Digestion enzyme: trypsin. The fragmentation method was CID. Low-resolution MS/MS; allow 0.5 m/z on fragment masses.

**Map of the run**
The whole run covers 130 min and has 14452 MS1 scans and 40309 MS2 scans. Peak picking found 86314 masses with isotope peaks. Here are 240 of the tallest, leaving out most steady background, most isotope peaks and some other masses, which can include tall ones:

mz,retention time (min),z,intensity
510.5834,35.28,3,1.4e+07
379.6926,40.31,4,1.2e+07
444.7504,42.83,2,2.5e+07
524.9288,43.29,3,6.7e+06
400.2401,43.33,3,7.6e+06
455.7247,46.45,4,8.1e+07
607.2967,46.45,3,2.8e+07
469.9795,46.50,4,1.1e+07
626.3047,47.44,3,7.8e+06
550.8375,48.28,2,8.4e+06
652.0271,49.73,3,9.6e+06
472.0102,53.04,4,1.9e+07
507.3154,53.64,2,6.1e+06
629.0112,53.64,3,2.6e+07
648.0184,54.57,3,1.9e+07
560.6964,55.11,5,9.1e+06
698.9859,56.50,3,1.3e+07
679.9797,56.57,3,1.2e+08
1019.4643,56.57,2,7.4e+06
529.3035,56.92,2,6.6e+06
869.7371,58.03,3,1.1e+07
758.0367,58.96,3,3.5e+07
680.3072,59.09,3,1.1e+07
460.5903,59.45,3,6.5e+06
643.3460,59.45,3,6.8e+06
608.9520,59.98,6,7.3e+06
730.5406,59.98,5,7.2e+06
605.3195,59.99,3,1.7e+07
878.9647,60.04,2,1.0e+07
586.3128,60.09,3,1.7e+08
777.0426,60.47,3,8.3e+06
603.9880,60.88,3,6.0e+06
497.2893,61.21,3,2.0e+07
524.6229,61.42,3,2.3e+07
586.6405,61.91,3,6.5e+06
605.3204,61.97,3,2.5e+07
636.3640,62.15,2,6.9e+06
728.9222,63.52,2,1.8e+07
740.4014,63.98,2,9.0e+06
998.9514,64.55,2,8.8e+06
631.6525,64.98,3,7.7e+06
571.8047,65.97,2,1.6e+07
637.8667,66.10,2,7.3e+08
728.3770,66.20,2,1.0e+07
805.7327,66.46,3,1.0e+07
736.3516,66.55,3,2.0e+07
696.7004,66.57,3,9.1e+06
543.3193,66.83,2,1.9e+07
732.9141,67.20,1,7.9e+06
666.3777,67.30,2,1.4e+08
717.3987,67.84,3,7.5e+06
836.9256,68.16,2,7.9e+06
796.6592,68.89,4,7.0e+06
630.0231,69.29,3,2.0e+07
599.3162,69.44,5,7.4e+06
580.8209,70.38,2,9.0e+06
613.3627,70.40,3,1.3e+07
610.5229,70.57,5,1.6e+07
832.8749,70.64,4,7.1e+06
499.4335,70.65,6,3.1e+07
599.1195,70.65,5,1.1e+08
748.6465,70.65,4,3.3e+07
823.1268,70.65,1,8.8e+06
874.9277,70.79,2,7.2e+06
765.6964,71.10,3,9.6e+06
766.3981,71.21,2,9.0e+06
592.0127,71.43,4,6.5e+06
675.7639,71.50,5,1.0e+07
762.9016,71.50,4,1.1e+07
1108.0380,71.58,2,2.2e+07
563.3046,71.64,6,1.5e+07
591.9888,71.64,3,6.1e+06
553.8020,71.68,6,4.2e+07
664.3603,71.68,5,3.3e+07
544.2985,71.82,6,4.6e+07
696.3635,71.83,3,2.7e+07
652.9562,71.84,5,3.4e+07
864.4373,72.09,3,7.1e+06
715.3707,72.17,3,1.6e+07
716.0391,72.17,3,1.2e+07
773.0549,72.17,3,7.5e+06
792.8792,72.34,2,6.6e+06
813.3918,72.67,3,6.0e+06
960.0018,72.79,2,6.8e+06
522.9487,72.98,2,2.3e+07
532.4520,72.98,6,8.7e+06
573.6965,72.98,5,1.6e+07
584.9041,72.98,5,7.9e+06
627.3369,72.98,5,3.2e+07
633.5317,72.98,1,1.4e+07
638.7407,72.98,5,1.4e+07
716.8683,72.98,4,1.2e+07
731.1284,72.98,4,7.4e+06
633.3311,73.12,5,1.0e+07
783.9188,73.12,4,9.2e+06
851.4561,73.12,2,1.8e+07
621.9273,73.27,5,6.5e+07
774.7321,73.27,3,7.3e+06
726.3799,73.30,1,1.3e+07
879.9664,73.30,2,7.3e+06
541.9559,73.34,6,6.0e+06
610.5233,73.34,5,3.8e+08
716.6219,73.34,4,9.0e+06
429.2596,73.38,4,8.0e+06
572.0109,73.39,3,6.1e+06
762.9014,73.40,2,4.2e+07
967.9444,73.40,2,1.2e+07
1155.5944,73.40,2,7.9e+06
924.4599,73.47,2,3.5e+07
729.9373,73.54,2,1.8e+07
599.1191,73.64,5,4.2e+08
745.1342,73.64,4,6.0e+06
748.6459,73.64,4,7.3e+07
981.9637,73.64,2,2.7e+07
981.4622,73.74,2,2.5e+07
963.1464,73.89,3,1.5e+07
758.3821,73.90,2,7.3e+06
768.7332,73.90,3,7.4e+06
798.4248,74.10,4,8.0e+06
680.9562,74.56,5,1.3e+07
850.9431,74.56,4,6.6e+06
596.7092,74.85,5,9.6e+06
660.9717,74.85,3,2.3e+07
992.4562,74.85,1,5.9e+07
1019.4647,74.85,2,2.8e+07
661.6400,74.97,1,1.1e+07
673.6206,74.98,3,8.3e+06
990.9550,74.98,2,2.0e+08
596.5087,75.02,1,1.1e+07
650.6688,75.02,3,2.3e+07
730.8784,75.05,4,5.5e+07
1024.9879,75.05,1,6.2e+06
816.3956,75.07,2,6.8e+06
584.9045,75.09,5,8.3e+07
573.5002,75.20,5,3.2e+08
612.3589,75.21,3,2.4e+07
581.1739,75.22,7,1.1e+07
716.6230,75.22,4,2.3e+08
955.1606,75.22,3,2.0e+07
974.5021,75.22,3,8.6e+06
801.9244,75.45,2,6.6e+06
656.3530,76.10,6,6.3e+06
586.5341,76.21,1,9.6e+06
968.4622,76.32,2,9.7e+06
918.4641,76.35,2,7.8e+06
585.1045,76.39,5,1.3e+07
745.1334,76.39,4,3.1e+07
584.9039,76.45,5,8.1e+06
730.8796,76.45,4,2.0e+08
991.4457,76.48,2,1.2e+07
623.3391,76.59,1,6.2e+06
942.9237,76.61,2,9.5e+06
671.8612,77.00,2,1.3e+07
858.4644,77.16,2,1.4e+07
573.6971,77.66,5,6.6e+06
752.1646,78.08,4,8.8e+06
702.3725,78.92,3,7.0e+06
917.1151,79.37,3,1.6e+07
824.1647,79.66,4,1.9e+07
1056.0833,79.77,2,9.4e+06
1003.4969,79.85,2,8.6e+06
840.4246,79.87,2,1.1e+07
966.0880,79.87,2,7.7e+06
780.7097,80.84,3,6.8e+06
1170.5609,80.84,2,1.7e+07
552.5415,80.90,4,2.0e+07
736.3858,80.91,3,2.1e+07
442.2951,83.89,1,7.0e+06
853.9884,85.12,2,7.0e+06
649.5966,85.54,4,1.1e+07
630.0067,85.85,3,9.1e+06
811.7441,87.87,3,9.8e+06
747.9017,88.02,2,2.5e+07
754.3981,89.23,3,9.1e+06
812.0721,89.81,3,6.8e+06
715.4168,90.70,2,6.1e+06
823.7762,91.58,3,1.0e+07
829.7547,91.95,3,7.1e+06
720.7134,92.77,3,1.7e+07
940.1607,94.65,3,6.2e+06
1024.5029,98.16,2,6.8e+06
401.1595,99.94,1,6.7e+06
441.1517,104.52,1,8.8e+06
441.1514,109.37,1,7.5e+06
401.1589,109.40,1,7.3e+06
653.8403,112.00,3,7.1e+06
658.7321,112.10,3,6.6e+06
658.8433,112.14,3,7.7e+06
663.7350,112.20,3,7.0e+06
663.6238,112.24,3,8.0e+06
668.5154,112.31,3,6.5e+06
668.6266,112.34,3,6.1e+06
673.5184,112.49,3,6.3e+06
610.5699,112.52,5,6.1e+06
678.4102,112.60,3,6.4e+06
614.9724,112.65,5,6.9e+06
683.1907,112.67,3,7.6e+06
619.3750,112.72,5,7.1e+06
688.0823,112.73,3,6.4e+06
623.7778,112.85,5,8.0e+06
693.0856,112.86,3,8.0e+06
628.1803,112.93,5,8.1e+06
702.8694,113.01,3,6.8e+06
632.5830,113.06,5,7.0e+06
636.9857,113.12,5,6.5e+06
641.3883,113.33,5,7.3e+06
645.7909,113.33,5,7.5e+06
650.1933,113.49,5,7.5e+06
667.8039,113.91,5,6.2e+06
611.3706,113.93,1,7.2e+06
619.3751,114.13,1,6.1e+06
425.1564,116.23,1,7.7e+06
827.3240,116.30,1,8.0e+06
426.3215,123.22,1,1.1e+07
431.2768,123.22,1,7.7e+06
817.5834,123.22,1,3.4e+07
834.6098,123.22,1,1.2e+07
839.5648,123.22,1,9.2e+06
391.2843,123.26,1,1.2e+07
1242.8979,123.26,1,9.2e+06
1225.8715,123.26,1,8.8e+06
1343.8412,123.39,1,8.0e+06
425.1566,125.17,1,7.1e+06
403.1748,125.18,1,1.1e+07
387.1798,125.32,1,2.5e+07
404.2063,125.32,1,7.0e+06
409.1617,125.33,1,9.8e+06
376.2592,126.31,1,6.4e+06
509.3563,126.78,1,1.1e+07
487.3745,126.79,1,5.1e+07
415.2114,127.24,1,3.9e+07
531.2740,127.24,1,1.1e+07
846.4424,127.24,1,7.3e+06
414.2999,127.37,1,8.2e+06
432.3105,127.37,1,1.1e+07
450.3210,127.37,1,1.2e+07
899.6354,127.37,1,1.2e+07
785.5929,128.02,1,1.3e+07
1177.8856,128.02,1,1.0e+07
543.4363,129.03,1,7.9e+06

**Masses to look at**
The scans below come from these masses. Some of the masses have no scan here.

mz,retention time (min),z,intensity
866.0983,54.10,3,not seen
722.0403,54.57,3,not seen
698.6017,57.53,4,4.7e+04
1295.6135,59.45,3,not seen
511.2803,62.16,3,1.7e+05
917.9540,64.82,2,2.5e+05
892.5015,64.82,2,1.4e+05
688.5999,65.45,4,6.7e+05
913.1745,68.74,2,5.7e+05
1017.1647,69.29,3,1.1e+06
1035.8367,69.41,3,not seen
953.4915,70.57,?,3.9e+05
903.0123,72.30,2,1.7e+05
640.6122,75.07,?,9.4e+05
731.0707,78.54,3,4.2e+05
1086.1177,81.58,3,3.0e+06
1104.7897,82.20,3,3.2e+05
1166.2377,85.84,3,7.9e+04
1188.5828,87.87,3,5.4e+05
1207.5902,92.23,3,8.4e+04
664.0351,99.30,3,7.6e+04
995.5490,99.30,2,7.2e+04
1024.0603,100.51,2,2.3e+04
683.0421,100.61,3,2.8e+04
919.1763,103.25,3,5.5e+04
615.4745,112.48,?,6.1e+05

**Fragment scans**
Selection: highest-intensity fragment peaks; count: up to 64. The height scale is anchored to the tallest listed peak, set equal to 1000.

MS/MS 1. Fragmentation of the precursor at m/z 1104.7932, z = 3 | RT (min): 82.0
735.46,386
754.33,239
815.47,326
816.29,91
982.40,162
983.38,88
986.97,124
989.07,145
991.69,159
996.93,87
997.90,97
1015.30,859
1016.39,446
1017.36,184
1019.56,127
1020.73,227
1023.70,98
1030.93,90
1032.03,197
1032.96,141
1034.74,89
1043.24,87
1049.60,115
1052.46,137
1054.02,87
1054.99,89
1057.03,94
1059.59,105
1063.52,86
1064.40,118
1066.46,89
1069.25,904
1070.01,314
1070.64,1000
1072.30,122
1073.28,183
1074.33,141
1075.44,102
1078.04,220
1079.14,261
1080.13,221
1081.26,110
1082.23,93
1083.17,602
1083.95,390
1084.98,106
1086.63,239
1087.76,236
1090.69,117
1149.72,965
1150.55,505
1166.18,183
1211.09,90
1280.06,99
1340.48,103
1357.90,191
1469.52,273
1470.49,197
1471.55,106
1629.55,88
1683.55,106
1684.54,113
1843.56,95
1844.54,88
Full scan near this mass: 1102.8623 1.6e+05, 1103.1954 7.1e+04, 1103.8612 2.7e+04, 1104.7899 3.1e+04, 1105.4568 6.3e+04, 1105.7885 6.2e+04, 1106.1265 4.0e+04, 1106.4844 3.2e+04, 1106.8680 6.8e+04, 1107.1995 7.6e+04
Peak assignments:
m/z 754.33: y6
m/z 982.40: y8 +DI
m/z 1469.52: y12
m/z 735.46: y12++
m/z 1629.55: y13 +C[+57.0215]
m/z 815.47: y13++
m/z 986.97: y16++ +DDI
m/z 1149.72: y19++ +PDI
m/z 1015.30: b8
m/z 1340.48: b11 +PDI
m/z 1683.55: b14 +DDI
m/z 1843.56: b15 +C[+57.0215]
m/z 1166.18: b19++
m/z 1280.06: b21++ +DI
m/z 983.38: y8 13C
m/z 1016.39: b8 13C
m/z 1470.49: y12 13C
m/z 1684.54: b14 13C
m/z 1844.54: b15 13C
Possible sequences:
1. [+57.0215]-DDFDHDNVPDIDDIC[+57.0215]PENFDISETDFR [20%]
2. DDFDH[+57.0215]DNVPDIDDIC[+57.0215]PENFDISETDFR [10%]
3. something unlisted [70%]
The fragments leave the site open.

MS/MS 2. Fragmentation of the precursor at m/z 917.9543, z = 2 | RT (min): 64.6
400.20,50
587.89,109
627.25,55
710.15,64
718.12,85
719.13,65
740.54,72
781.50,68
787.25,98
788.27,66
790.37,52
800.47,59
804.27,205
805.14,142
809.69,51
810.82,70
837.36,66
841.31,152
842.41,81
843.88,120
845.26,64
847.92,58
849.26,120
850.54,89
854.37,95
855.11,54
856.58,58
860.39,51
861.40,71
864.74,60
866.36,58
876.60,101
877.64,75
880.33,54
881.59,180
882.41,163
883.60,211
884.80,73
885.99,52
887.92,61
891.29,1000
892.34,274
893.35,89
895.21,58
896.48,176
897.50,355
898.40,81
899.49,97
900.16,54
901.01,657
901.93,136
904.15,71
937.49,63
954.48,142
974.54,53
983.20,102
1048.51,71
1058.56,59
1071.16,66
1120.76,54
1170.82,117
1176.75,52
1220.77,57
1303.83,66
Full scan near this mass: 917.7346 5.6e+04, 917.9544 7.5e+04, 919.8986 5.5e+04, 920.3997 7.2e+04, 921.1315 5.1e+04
Peak assignments:
m/z 400.20: y3 +KPR
m/z 627.25: y5 +NI
m/z 740.54: y6 +L
m/z 841.31: y7 +T
m/z 954.48: y8 +I
m/z 587.89: y10++ +GY
m/z 718.12: b6
m/z 937.49: y8-NH3
m/z 842.41: y7 13C
Possible sequences:
1. [+42.0106]-MQDEDGYITLNIKPR [90%]

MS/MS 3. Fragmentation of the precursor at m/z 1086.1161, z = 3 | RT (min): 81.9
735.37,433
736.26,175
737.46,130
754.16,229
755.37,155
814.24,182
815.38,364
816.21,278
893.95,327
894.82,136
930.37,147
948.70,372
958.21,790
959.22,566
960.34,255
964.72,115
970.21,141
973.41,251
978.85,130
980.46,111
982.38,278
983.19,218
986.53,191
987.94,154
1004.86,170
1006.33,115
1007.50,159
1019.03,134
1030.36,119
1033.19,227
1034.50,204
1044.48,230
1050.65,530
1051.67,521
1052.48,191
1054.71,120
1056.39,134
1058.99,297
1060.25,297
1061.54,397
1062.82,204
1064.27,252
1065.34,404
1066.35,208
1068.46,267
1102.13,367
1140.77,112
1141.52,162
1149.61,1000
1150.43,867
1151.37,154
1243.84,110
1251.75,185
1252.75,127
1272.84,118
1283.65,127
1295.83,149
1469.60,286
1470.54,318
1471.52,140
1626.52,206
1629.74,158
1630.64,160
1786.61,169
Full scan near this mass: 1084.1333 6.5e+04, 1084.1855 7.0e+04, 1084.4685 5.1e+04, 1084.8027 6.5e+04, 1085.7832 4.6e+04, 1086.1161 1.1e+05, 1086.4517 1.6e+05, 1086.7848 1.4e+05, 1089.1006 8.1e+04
Peak assignments:
m/z 754.16: y6
m/z 982.38: y8 +DI
m/z 1469.60: y12
m/z 735.37: y12++
m/z 1629.74: y13 +C[+57.0215]
m/z 815.38: y13++
m/z 1149.61: y19++
m/z 958.21: b8
m/z 1626.52: b14
m/z 814.24: b14++
m/z 1786.61: b15 +C[+57.0215]
m/z 893.95: b15++
m/z 1064.27: b18++ +PEN
m/z 1251.75: b21++ +FDI
m/z 959.22: b8 13C
m/z 983.19: y8 13C
m/z 1470.54: y12 13C
m/z 1630.64: y13 13C
Possible sequences:
1. DDFDHDNVPDIDDIC[+57.0215]PENFDISETDFR with an M+1 precursor [75%]
2. something unlisted [25%]

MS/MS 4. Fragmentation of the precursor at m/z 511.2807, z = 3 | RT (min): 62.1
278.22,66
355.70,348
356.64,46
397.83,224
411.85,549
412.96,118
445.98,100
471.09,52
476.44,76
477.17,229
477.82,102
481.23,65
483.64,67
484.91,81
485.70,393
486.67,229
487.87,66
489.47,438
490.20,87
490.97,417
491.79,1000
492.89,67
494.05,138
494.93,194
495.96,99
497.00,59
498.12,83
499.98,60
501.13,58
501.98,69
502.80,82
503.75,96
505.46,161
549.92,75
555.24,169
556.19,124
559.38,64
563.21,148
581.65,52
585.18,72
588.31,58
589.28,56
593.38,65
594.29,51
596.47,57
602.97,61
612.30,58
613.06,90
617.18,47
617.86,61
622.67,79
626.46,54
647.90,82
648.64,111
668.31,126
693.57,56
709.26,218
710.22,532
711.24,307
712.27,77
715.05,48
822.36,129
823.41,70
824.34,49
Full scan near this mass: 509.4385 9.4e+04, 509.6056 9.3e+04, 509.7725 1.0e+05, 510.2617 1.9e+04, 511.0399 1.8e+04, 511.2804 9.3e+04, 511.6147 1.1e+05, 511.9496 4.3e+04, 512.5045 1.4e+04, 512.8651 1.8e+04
Peak assignments:
m/z 563.21: y4
m/z 710.22: y5 +F
m/z 489.47: y8++ +PGL
m/z 555.24: b4
m/z 709.26: b6 +PG
m/z 822.36: b7 +L
m/z 411.85: b7++
m/z 485.70: b8++ +F
m/z 355.70: b6++ or y5++
m/z 505.46: parent-H2O+++
m/z 711.24: y5 13C
Possible sequences:
1. [+57.0215]-IRVEPGLFEWTK [40%]
2. IRVE[+57.0215]PGLFEWTK [15%]
3. something unlisted [45%]
The fragments leave the site open.

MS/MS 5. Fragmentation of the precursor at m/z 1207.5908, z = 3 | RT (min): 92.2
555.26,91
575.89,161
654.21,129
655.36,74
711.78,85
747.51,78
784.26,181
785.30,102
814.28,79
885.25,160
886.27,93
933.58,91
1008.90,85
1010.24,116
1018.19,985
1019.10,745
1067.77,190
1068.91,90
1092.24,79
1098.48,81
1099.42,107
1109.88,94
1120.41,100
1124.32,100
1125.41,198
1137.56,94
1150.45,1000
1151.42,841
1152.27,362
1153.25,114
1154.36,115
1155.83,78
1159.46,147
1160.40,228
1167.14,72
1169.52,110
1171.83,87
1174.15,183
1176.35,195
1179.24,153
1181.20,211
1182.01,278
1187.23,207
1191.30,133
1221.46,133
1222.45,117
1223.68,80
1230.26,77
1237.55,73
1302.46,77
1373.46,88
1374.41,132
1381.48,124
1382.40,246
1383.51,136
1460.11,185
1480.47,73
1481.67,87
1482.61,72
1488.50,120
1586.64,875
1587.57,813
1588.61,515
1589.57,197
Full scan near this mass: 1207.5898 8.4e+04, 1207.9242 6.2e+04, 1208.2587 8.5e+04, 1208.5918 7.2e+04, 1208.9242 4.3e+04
Peak assignments: nothing assigned
Possible sequences: unassigned

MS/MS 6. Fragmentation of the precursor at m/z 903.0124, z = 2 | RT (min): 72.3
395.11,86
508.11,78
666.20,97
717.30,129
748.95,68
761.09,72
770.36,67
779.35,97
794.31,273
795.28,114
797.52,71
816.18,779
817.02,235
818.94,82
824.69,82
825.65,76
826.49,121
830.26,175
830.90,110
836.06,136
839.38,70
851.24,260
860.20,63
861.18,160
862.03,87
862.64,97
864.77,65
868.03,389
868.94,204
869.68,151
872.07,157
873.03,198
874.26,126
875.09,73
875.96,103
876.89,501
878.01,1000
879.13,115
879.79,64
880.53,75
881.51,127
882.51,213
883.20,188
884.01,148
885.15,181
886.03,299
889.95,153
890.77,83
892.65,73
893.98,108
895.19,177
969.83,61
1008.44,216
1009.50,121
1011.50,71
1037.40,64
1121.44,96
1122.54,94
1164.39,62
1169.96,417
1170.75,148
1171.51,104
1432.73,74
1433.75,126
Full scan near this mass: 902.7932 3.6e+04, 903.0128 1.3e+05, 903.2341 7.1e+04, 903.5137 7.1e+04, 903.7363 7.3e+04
Peak assignments:
m/z 395.11: y3 +YGR
m/z 508.11: y4 +L
m/z 794.31: y7 +GTQ
m/z 895.19: y8 +T
m/z 1008.44: y9 +L
m/z 1121.44: y10 +L
m/z 1432.73: y13 +PTL
m/z 797.52: b8
m/z 1011.50: b10 +LT
m/z 666.20: b7-H2O
m/z 779.35: b8-H2O
m/z 892.65: b9-H2O
m/z 893.98: parent-H2O++
m/z 795.28: y7 13C
m/z 1009.50: y9 13C
Possible sequences:
1. ALSTPTLLLTGTQLYGR [99%]

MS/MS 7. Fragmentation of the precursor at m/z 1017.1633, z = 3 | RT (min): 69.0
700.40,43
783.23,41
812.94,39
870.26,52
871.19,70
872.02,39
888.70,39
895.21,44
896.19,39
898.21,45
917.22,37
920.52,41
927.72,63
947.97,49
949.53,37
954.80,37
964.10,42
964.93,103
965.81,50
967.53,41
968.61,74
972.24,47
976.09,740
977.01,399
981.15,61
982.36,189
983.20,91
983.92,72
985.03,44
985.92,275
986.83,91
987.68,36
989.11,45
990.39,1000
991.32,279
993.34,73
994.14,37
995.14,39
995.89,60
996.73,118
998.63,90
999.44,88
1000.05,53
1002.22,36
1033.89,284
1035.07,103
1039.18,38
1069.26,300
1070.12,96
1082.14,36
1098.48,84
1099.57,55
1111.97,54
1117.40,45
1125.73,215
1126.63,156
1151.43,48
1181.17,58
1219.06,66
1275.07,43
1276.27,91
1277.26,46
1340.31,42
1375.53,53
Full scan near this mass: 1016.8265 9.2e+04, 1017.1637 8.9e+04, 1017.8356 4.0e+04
Peak assignments:
m/z 976.09: y19++
m/z 1033.89: y20++ +D
m/z 1069.26: y21++ +A
m/z 1219.06: y23++ +WL
m/z 1276.27: y24++ +N
m/z 1340.31: y25++ +Q
m/z 1098.48: b10
m/z 1099.57: b10 13C
Possible sequences:
1. IDAAQNWLADPN[+0.9840]GGPEGEEQIRGALAEAR [25%]
2. IDAAQN[+0.9840]WLADPNGGPEGEEQIRGALAEAR [10%]
3. something unlisted [65%]
The fragments leave the site open.

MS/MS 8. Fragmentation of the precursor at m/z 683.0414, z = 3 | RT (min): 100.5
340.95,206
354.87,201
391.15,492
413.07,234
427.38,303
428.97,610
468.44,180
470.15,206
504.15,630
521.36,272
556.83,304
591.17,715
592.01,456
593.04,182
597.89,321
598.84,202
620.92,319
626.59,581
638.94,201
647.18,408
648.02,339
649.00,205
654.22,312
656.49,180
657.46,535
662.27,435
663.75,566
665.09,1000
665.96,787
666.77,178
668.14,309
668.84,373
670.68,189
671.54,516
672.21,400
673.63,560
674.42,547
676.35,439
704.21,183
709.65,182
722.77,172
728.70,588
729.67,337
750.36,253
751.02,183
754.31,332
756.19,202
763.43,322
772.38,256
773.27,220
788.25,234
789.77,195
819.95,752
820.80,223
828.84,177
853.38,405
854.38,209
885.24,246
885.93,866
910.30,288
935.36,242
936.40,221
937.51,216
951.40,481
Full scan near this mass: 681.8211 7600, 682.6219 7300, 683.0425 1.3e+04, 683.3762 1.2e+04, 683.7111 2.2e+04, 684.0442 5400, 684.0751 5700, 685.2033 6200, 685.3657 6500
Peak assignments:
m/z 391.15: y3 +LMK
m/z 504.15: y4 +I
m/z 591.17: y5 +S
m/z 704.21: y6 +I
m/z 935.36: y8 +C[+57.0215]A
m/z 468.44: y8++
m/z 597.89: y11++ +GMA
m/z 647.18: y12++ +V
m/z 789.77: y16++
m/z 470.15: b4
m/z 754.31: b8
m/z 853.38: b9 +V
m/z 910.30: b10 +G
m/z 521.36: b11++ +M
m/z 556.83: b12++ +A
m/z 672.21: b14++ +C[+57.0215]A
m/z 728.70: b15++ +I
m/z 772.38: b16++ +S
m/z 828.84: b17++ +I
m/z 885.24: b18++ +L
m/z 951.40: b19++ +M
m/z 854.38: b9 13C
Possible sequences:
1. [+57.0215]-ITVVGVGAVGMAC[+57.0215]AISILMK [65%]
2. something unlisted [35%]

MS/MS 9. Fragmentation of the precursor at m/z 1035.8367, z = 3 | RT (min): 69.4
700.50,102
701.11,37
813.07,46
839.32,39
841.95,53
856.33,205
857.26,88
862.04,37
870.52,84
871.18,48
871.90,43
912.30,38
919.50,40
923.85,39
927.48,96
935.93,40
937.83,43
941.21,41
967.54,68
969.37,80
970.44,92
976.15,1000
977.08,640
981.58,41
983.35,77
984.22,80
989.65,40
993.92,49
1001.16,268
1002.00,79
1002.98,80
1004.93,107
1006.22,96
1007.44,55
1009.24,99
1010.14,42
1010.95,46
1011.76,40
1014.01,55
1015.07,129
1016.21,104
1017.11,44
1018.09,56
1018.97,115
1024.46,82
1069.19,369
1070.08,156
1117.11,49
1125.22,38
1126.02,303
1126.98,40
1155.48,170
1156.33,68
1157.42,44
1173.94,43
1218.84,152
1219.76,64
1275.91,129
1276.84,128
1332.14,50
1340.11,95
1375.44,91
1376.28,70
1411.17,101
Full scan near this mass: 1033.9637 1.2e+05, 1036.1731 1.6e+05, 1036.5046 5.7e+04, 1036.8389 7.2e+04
Peak assignments:
m/z 700.50: y13++
m/z 841.95: y16++ +GPE
m/z 870.52: y17++ +G
m/z 927.48: y18++ +N
m/z 976.15: y19++ +P
m/z 1069.19: y21++ +AD
m/z 1126.02: y22++ +L
m/z 1218.84: y23++ +W
m/z 1275.91: y24++ +N
m/z 1340.11: y25++ +Q
m/z 1375.44: y26++ +A
m/z 1411.17: y27++ +A
m/z 856.33: b7
m/z 969.37: b8 +L
m/z 1155.48: b10 +AD
m/z 1024.46: y20-H2O++
m/z 839.32: b7-NH3
m/z 857.26: b7 13C
m/z 1156.33: b10 13C
Possible sequences:
1. [+57.0215]-IDAAQNWLADPNGGPEGEEQIRGALAEAR [35%]
2. something unlisted [65%]

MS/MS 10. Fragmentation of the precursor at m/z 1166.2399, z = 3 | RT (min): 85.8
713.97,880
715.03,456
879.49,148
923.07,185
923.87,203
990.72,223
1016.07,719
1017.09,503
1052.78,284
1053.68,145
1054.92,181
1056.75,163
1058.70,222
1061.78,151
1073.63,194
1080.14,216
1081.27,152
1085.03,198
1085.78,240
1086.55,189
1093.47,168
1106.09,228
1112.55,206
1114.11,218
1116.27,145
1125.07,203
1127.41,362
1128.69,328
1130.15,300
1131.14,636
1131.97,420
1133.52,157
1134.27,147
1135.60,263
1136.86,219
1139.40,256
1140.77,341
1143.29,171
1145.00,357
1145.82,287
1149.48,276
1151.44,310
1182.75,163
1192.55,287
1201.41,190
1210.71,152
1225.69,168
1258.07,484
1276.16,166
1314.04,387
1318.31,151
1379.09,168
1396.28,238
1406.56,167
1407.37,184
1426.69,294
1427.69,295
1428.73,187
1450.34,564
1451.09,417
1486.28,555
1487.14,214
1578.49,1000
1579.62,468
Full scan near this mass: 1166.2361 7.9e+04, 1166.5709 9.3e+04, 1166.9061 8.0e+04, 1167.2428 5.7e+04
Peak assignments:
m/z 1192.55: y10
m/z 1426.69: y12 +PH
m/z 713.97: y12++
m/z 879.49: y15++ +DTD
m/z 923.07: y16++ +S
m/z 1016.07: y18++ +GE
m/z 1314.04: y23++
m/z 1406.56: y25++ +GE
m/z 1450.34: y26++ +S
m/z 1578.49: y29++ +GQA
m/z 1052.78: y29+++
m/z 1085.78: y30+++ +V
m/z 1225.69: b13
m/z 1136.86: y20++ or y32-H2O+++
m/z 1427.69: y12 13C
Possible sequences:
1. AGNVGQASGELLQQIGESDTDPHFQDVLMQLAK [90%]

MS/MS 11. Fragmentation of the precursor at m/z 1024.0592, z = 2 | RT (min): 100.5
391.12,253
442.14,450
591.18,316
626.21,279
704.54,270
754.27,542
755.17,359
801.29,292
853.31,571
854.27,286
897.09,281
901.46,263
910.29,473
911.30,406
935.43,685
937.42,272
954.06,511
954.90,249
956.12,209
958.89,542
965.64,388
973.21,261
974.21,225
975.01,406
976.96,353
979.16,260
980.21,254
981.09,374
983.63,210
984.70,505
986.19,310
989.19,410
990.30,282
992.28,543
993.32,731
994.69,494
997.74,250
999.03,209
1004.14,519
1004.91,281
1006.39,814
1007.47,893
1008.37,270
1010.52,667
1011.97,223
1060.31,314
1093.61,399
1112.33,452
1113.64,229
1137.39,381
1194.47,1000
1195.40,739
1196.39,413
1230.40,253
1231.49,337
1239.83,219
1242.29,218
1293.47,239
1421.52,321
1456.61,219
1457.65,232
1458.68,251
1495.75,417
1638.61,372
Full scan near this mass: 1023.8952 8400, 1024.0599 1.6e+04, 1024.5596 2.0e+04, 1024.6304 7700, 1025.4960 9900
Peak assignments:
m/z 391.12: y3 +LMK
m/z 591.18: y5 +SI
m/z 704.54: y6 +I
m/z 935.43: y8 +C[+57.0215]A
m/z 1006.39: y9 +A
m/z 1137.39: y10 +M
m/z 1194.47: y11 +G
m/z 1293.47: y12 +V
m/z 1421.52: y14 +GA
m/z 626.21: b6
m/z 754.27: b8 +GA
m/z 853.31: b9 +V
m/z 910.29: b10 +G
m/z 1112.33: b12 +MA
m/z 1456.61: b15 +C[+57.0215]AI
m/z 854.27: b9 13C
m/z 1195.40: y11 13C
m/z 1457.65: b15 13C
Possible sequences:
1. [+57.0215]-ITVVGVGAVGMAC[+57.0215]AISILMK [40%]
2. something unlisted [60%]

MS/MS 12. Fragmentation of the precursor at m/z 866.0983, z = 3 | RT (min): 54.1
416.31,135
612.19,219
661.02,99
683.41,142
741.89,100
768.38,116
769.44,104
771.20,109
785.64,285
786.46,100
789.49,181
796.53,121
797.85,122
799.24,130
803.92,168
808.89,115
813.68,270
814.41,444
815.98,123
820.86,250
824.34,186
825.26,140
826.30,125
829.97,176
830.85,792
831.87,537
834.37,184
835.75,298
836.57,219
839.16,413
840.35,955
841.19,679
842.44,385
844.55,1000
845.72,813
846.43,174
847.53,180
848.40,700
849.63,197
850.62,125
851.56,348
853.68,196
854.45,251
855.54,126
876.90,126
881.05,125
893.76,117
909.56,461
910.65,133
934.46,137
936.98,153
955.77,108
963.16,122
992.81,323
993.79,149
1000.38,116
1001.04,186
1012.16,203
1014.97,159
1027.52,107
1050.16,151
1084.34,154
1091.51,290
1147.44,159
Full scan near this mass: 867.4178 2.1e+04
Peak assignments:
m/z 416.31: y3 +LQR
m/z 612.19: y5 +PV
m/z 1027.52: y9
m/z 844.55: y14++
m/z 683.41: b5
m/z 909.56: b7 +LI
m/z 813.68: b13++
m/z 992.81: b16++ +END
m/z 1147.44: b19++ +PVL
m/z 910.65: b7 13C
Possible sequences:
1. [+57.0215]-LRNIELIC[+57.0215]QENEGENDPVLQR [30%]
2. something unlisted [70%]

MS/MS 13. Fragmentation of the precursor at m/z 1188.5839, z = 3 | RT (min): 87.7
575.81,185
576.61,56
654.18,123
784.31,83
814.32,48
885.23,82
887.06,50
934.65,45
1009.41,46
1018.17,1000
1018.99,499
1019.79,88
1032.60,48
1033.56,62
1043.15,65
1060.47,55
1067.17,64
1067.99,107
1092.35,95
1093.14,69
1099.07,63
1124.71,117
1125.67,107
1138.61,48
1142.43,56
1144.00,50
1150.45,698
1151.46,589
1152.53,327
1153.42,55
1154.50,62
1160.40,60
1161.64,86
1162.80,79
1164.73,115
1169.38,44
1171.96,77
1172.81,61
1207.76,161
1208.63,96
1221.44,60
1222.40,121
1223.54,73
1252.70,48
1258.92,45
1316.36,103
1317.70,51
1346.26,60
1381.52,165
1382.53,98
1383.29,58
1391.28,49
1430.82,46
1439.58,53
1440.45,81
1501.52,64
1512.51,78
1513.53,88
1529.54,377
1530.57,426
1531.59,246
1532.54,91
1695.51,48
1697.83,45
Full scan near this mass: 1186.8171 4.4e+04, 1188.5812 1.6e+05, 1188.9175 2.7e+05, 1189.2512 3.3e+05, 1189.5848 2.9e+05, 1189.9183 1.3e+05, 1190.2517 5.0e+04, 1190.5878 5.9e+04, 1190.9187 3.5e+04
Peak assignments:
m/z 784.31: y6
m/z 1150.45: y10
m/z 575.81: y10++
m/z 1221.44: y11 +A
m/z 1381.52: y12 +C[+57.0215]
m/z 1018.17: y19++
m/z 1067.99: y20++ +V
m/z 1124.71: y21++ +N
m/z 1252.70: y24++ +NAA
m/z 1439.58: y27++ +C[+57.0215]TL
m/z 1060.47: b9
m/z 1316.36: b12 +NAA
m/z 1529.54: b14 +NV
m/z 1697.83: b16 +PA
m/z 1092.35: b21++
m/z 1171.96: b22++ +C[+57.0215]
m/z 1207.76: b23++ +A
m/z 1512.51: b14-NH3
m/z 1033.56: b20-H2O++
m/z 1151.46: y10 13C
m/z 1382.53: y12 13C
m/z 1513.53: b14-NH3 13C
m/z 1530.57: b14 13C
Possible sequences:
1. C[+57.0215]LGELIC[+57.0215]TLNAANVPAGTEVVC[+57.0215]APPTAYIDFAR [90%]

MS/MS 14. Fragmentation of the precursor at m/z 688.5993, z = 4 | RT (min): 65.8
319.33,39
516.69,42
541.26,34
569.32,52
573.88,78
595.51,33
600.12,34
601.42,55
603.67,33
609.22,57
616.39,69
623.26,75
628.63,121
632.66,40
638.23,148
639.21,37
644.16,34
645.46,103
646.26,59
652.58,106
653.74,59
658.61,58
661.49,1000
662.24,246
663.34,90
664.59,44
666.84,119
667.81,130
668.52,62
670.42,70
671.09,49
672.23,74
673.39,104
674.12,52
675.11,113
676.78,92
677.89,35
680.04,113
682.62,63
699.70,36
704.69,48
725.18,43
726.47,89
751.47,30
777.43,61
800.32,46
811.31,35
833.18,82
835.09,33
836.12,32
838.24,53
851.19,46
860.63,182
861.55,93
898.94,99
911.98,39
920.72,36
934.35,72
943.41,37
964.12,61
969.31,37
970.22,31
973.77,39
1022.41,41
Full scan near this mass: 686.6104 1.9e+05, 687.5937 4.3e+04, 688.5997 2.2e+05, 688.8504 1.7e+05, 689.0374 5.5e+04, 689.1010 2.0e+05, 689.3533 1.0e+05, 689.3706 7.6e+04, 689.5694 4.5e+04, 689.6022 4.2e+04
Peak assignments: nothing assigned
Possible sequences: unassigned

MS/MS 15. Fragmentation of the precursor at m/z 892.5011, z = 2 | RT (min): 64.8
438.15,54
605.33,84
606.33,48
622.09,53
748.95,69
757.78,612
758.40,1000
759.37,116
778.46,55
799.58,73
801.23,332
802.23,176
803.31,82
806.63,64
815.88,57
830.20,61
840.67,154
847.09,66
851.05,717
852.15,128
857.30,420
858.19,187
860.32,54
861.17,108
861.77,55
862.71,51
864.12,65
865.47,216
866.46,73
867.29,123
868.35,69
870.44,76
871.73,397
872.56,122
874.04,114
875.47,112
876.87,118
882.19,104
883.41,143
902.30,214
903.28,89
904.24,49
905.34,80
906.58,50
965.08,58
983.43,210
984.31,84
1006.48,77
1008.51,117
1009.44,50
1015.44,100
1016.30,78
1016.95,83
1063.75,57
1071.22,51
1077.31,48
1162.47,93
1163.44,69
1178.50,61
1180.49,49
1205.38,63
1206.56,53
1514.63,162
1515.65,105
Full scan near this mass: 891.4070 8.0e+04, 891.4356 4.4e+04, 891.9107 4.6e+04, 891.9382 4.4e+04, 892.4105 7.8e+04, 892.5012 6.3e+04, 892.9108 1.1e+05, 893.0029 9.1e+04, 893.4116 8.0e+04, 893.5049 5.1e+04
Peak assignments:
m/z 758.40: y7
m/z 905.34: y8 +F
m/z 1006.48: y9 +T
m/z 1514.63: y14
m/z 757.78: y14++
m/z 778.46: b7
m/z 1008.51: b9-H2O
m/z 883.41: parent-H2O++
m/z 759.37: y7 13C
m/z 1515.65: y14 13C
Possible sequences:
1. [+57.0215]-LVPLVQATFPENAVTK [40%]
2. something unlisted [60%]

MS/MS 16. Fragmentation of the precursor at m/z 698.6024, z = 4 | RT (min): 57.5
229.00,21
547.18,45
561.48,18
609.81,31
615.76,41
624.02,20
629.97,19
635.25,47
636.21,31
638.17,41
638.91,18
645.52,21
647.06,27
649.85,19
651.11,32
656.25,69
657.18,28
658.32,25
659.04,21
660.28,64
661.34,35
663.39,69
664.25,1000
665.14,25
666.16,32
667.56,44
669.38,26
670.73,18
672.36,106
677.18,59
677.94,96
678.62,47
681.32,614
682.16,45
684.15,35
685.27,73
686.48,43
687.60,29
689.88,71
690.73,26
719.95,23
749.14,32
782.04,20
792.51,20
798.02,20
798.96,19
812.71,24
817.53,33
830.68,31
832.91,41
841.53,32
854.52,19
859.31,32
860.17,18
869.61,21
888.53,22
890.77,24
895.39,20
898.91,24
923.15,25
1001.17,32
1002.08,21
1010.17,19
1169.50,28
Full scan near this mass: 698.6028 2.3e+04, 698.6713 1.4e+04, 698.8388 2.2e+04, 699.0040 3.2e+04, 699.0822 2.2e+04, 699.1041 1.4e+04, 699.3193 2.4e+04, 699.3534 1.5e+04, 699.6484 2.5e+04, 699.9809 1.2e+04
Peak assignments:
m/z 547.18: y4
m/z 660.28: y5 +L
m/z 663.39: b11++
m/z 719.95: b12++ +I
m/z 923.15: b15++ +NEY
m/z 661.34: y5 13C
Possible sequences:
1. [+57.0215]-KQAQVKENENVINEYSSILEDQR [25%]
2. something unlisted [75%]

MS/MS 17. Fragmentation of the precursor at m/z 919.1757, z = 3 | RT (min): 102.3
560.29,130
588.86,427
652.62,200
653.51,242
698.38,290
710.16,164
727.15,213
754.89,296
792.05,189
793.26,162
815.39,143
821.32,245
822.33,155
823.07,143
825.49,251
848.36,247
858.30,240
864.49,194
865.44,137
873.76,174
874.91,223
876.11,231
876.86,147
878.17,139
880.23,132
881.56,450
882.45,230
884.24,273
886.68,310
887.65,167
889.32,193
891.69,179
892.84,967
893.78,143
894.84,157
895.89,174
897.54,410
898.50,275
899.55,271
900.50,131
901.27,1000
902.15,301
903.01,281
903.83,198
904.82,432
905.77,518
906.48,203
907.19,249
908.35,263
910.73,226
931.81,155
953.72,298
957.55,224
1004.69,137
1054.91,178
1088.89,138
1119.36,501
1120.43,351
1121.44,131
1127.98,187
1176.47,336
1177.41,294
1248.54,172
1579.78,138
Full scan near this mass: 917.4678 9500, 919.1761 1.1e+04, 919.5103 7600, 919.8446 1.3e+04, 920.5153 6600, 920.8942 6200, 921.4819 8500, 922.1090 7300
Peak assignments: nothing assigned
Possible sequences: no peptide assigned

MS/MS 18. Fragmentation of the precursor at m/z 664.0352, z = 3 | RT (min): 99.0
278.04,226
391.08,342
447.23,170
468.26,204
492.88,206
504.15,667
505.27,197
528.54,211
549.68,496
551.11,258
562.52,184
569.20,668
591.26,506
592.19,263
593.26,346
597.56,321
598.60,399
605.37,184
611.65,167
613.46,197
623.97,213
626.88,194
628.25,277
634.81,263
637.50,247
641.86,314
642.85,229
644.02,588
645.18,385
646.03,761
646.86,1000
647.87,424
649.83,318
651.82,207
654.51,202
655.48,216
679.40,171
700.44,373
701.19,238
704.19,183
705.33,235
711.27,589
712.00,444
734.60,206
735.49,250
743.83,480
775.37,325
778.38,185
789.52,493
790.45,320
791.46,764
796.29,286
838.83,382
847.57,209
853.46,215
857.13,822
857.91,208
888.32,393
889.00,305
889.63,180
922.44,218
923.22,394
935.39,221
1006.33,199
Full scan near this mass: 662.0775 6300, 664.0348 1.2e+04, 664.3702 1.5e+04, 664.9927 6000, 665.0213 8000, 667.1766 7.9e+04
Peak assignments:
m/z 278.04: y2 +MK
m/z 391.08: y3 +L
m/z 504.15: y4 +I
m/z 591.26: y5 +S
m/z 704.19: y6 +I
m/z 775.37: y7 +A
m/z 935.39: y8 +C[+57.0215]
m/z 468.26: y8++
m/z 1006.33: y9 +A
m/z 597.56: y11++ +GM
m/z 711.27: y14++ +GAV
m/z 789.52: y16++ +GV
m/z 838.83: y17++ +V
m/z 888.32: y18++ +V
m/z 796.29: b9
m/z 853.46: b10 +G
m/z 492.88: b11++ +M
m/z 644.02: b14++ +AC[+57.0215]A
m/z 700.44: b15++ +I
m/z 743.83: b16++ +S
m/z 857.13: b18++ +IL
m/z 922.44: b19++ +M
m/z 778.38: b9-H2O
m/z 634.81: b14-H2O++
m/z 791.46: b17-H2O++
m/z 569.20: b6 or y10++
m/z 505.27: y4 13C
m/z 592.19: y5 13C
Possible sequences:
1. ITVVGVGAVGMAC[+57.0215]AISILMK [99%]

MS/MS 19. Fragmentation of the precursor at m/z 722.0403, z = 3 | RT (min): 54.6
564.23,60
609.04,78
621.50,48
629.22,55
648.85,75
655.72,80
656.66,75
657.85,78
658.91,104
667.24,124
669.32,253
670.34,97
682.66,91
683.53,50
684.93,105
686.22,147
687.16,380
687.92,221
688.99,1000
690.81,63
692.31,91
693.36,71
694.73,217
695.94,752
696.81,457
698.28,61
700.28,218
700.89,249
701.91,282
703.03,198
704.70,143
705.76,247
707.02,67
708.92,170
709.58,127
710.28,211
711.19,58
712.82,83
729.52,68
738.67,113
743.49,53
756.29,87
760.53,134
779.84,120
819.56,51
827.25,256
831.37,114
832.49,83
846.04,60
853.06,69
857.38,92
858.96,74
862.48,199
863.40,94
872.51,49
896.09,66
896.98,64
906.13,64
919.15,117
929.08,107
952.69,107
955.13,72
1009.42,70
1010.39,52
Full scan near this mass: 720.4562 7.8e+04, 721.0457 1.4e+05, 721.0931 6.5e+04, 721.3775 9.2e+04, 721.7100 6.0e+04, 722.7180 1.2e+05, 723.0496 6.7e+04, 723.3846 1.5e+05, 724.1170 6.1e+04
Peak assignments:
m/z 688.99: y6
m/z 831.37: y8 +AA
m/z 710.28: y14++
m/z 738.67: y15++ +G
m/z 687.16: b6
Possible sequences:
1. C[+57.0215]ALVSRGDSGDTLAATQSLLK with an M+1 precursor [55%]
2. something unlisted [45%]

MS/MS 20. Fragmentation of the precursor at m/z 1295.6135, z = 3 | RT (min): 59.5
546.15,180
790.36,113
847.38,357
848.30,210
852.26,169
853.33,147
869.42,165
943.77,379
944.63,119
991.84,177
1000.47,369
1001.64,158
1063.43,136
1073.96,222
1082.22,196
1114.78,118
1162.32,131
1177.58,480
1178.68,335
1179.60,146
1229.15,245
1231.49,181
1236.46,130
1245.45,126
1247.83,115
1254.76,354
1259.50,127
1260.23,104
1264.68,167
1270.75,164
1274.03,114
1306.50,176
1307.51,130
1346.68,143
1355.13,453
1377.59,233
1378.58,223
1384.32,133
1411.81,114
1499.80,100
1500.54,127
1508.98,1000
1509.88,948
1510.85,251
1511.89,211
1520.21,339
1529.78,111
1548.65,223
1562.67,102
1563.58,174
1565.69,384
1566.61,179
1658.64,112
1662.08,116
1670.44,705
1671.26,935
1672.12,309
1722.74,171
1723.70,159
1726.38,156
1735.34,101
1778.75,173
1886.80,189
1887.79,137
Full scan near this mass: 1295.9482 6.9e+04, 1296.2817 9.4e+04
Peak assignments: nothing assigned
Possible sequences: unidentified

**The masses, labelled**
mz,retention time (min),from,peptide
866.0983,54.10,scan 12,[+57.0215]-LRNIELIC[+57.0215]QENEGENDPVLQR (only a guess)
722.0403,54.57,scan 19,C[+57.0215]ALVSRGDSGDTLAATQSLLK with an M+1 precursor (uncertain)
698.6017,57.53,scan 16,[+57.0215]-KQAQVKENENVINEYSSILEDQR (only a guess)
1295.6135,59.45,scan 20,unassigned
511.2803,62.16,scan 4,[+57.0215]-IRVEPGLFEWTK (only a guess)
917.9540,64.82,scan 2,[+42.0106]-MQDEDGYITLNIKPR
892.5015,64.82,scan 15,[+57.0215]-LVPLVQATFPENAVTK (only a guess)
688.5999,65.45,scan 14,unassigned
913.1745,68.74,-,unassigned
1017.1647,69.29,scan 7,IDAAQNWLADPN[+0.9840]GGPEGEEQIRGALAEAR (only a guess)
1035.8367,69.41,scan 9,[+57.0215]-IDAAQNWLADPNGGPEGEEQIRGALAEAR (only a guess)
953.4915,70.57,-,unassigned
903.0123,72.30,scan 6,ALSTPTLLLTGTQLYGR
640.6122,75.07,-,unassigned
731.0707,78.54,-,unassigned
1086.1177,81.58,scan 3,DDFDHDNVPDIDDIC[+57.0215]PENFDISETDFR with an M+1 precursor (uncertain)
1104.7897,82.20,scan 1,[+57.0215]-DDFDHDNVPDIDDIC[+57.0215]PENFDISETDFR (only a guess)
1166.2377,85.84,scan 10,AGNVGQASGELLQQIGESDTDPHFQDVLMQLAK
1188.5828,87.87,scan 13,C[+57.0215]LGELIC[+57.0215]TLNAANVPAGTEVVC[+57.0215]APPTAYIDFAR
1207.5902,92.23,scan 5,unassigned
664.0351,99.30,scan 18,ITVVGVGAVGMAC[+57.0215]AISILMK
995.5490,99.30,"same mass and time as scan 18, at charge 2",ITVVGVGAVGMAC[+57.0215]AISILMK
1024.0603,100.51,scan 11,[+57.0215]-ITVVGVGAVGMAC[+57.0215]AISILMK (only a guess)
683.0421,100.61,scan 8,[+57.0215]-ITVVGVGAVGMAC[+57.0215]AISILMK (uncertain)
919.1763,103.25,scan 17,unassigned
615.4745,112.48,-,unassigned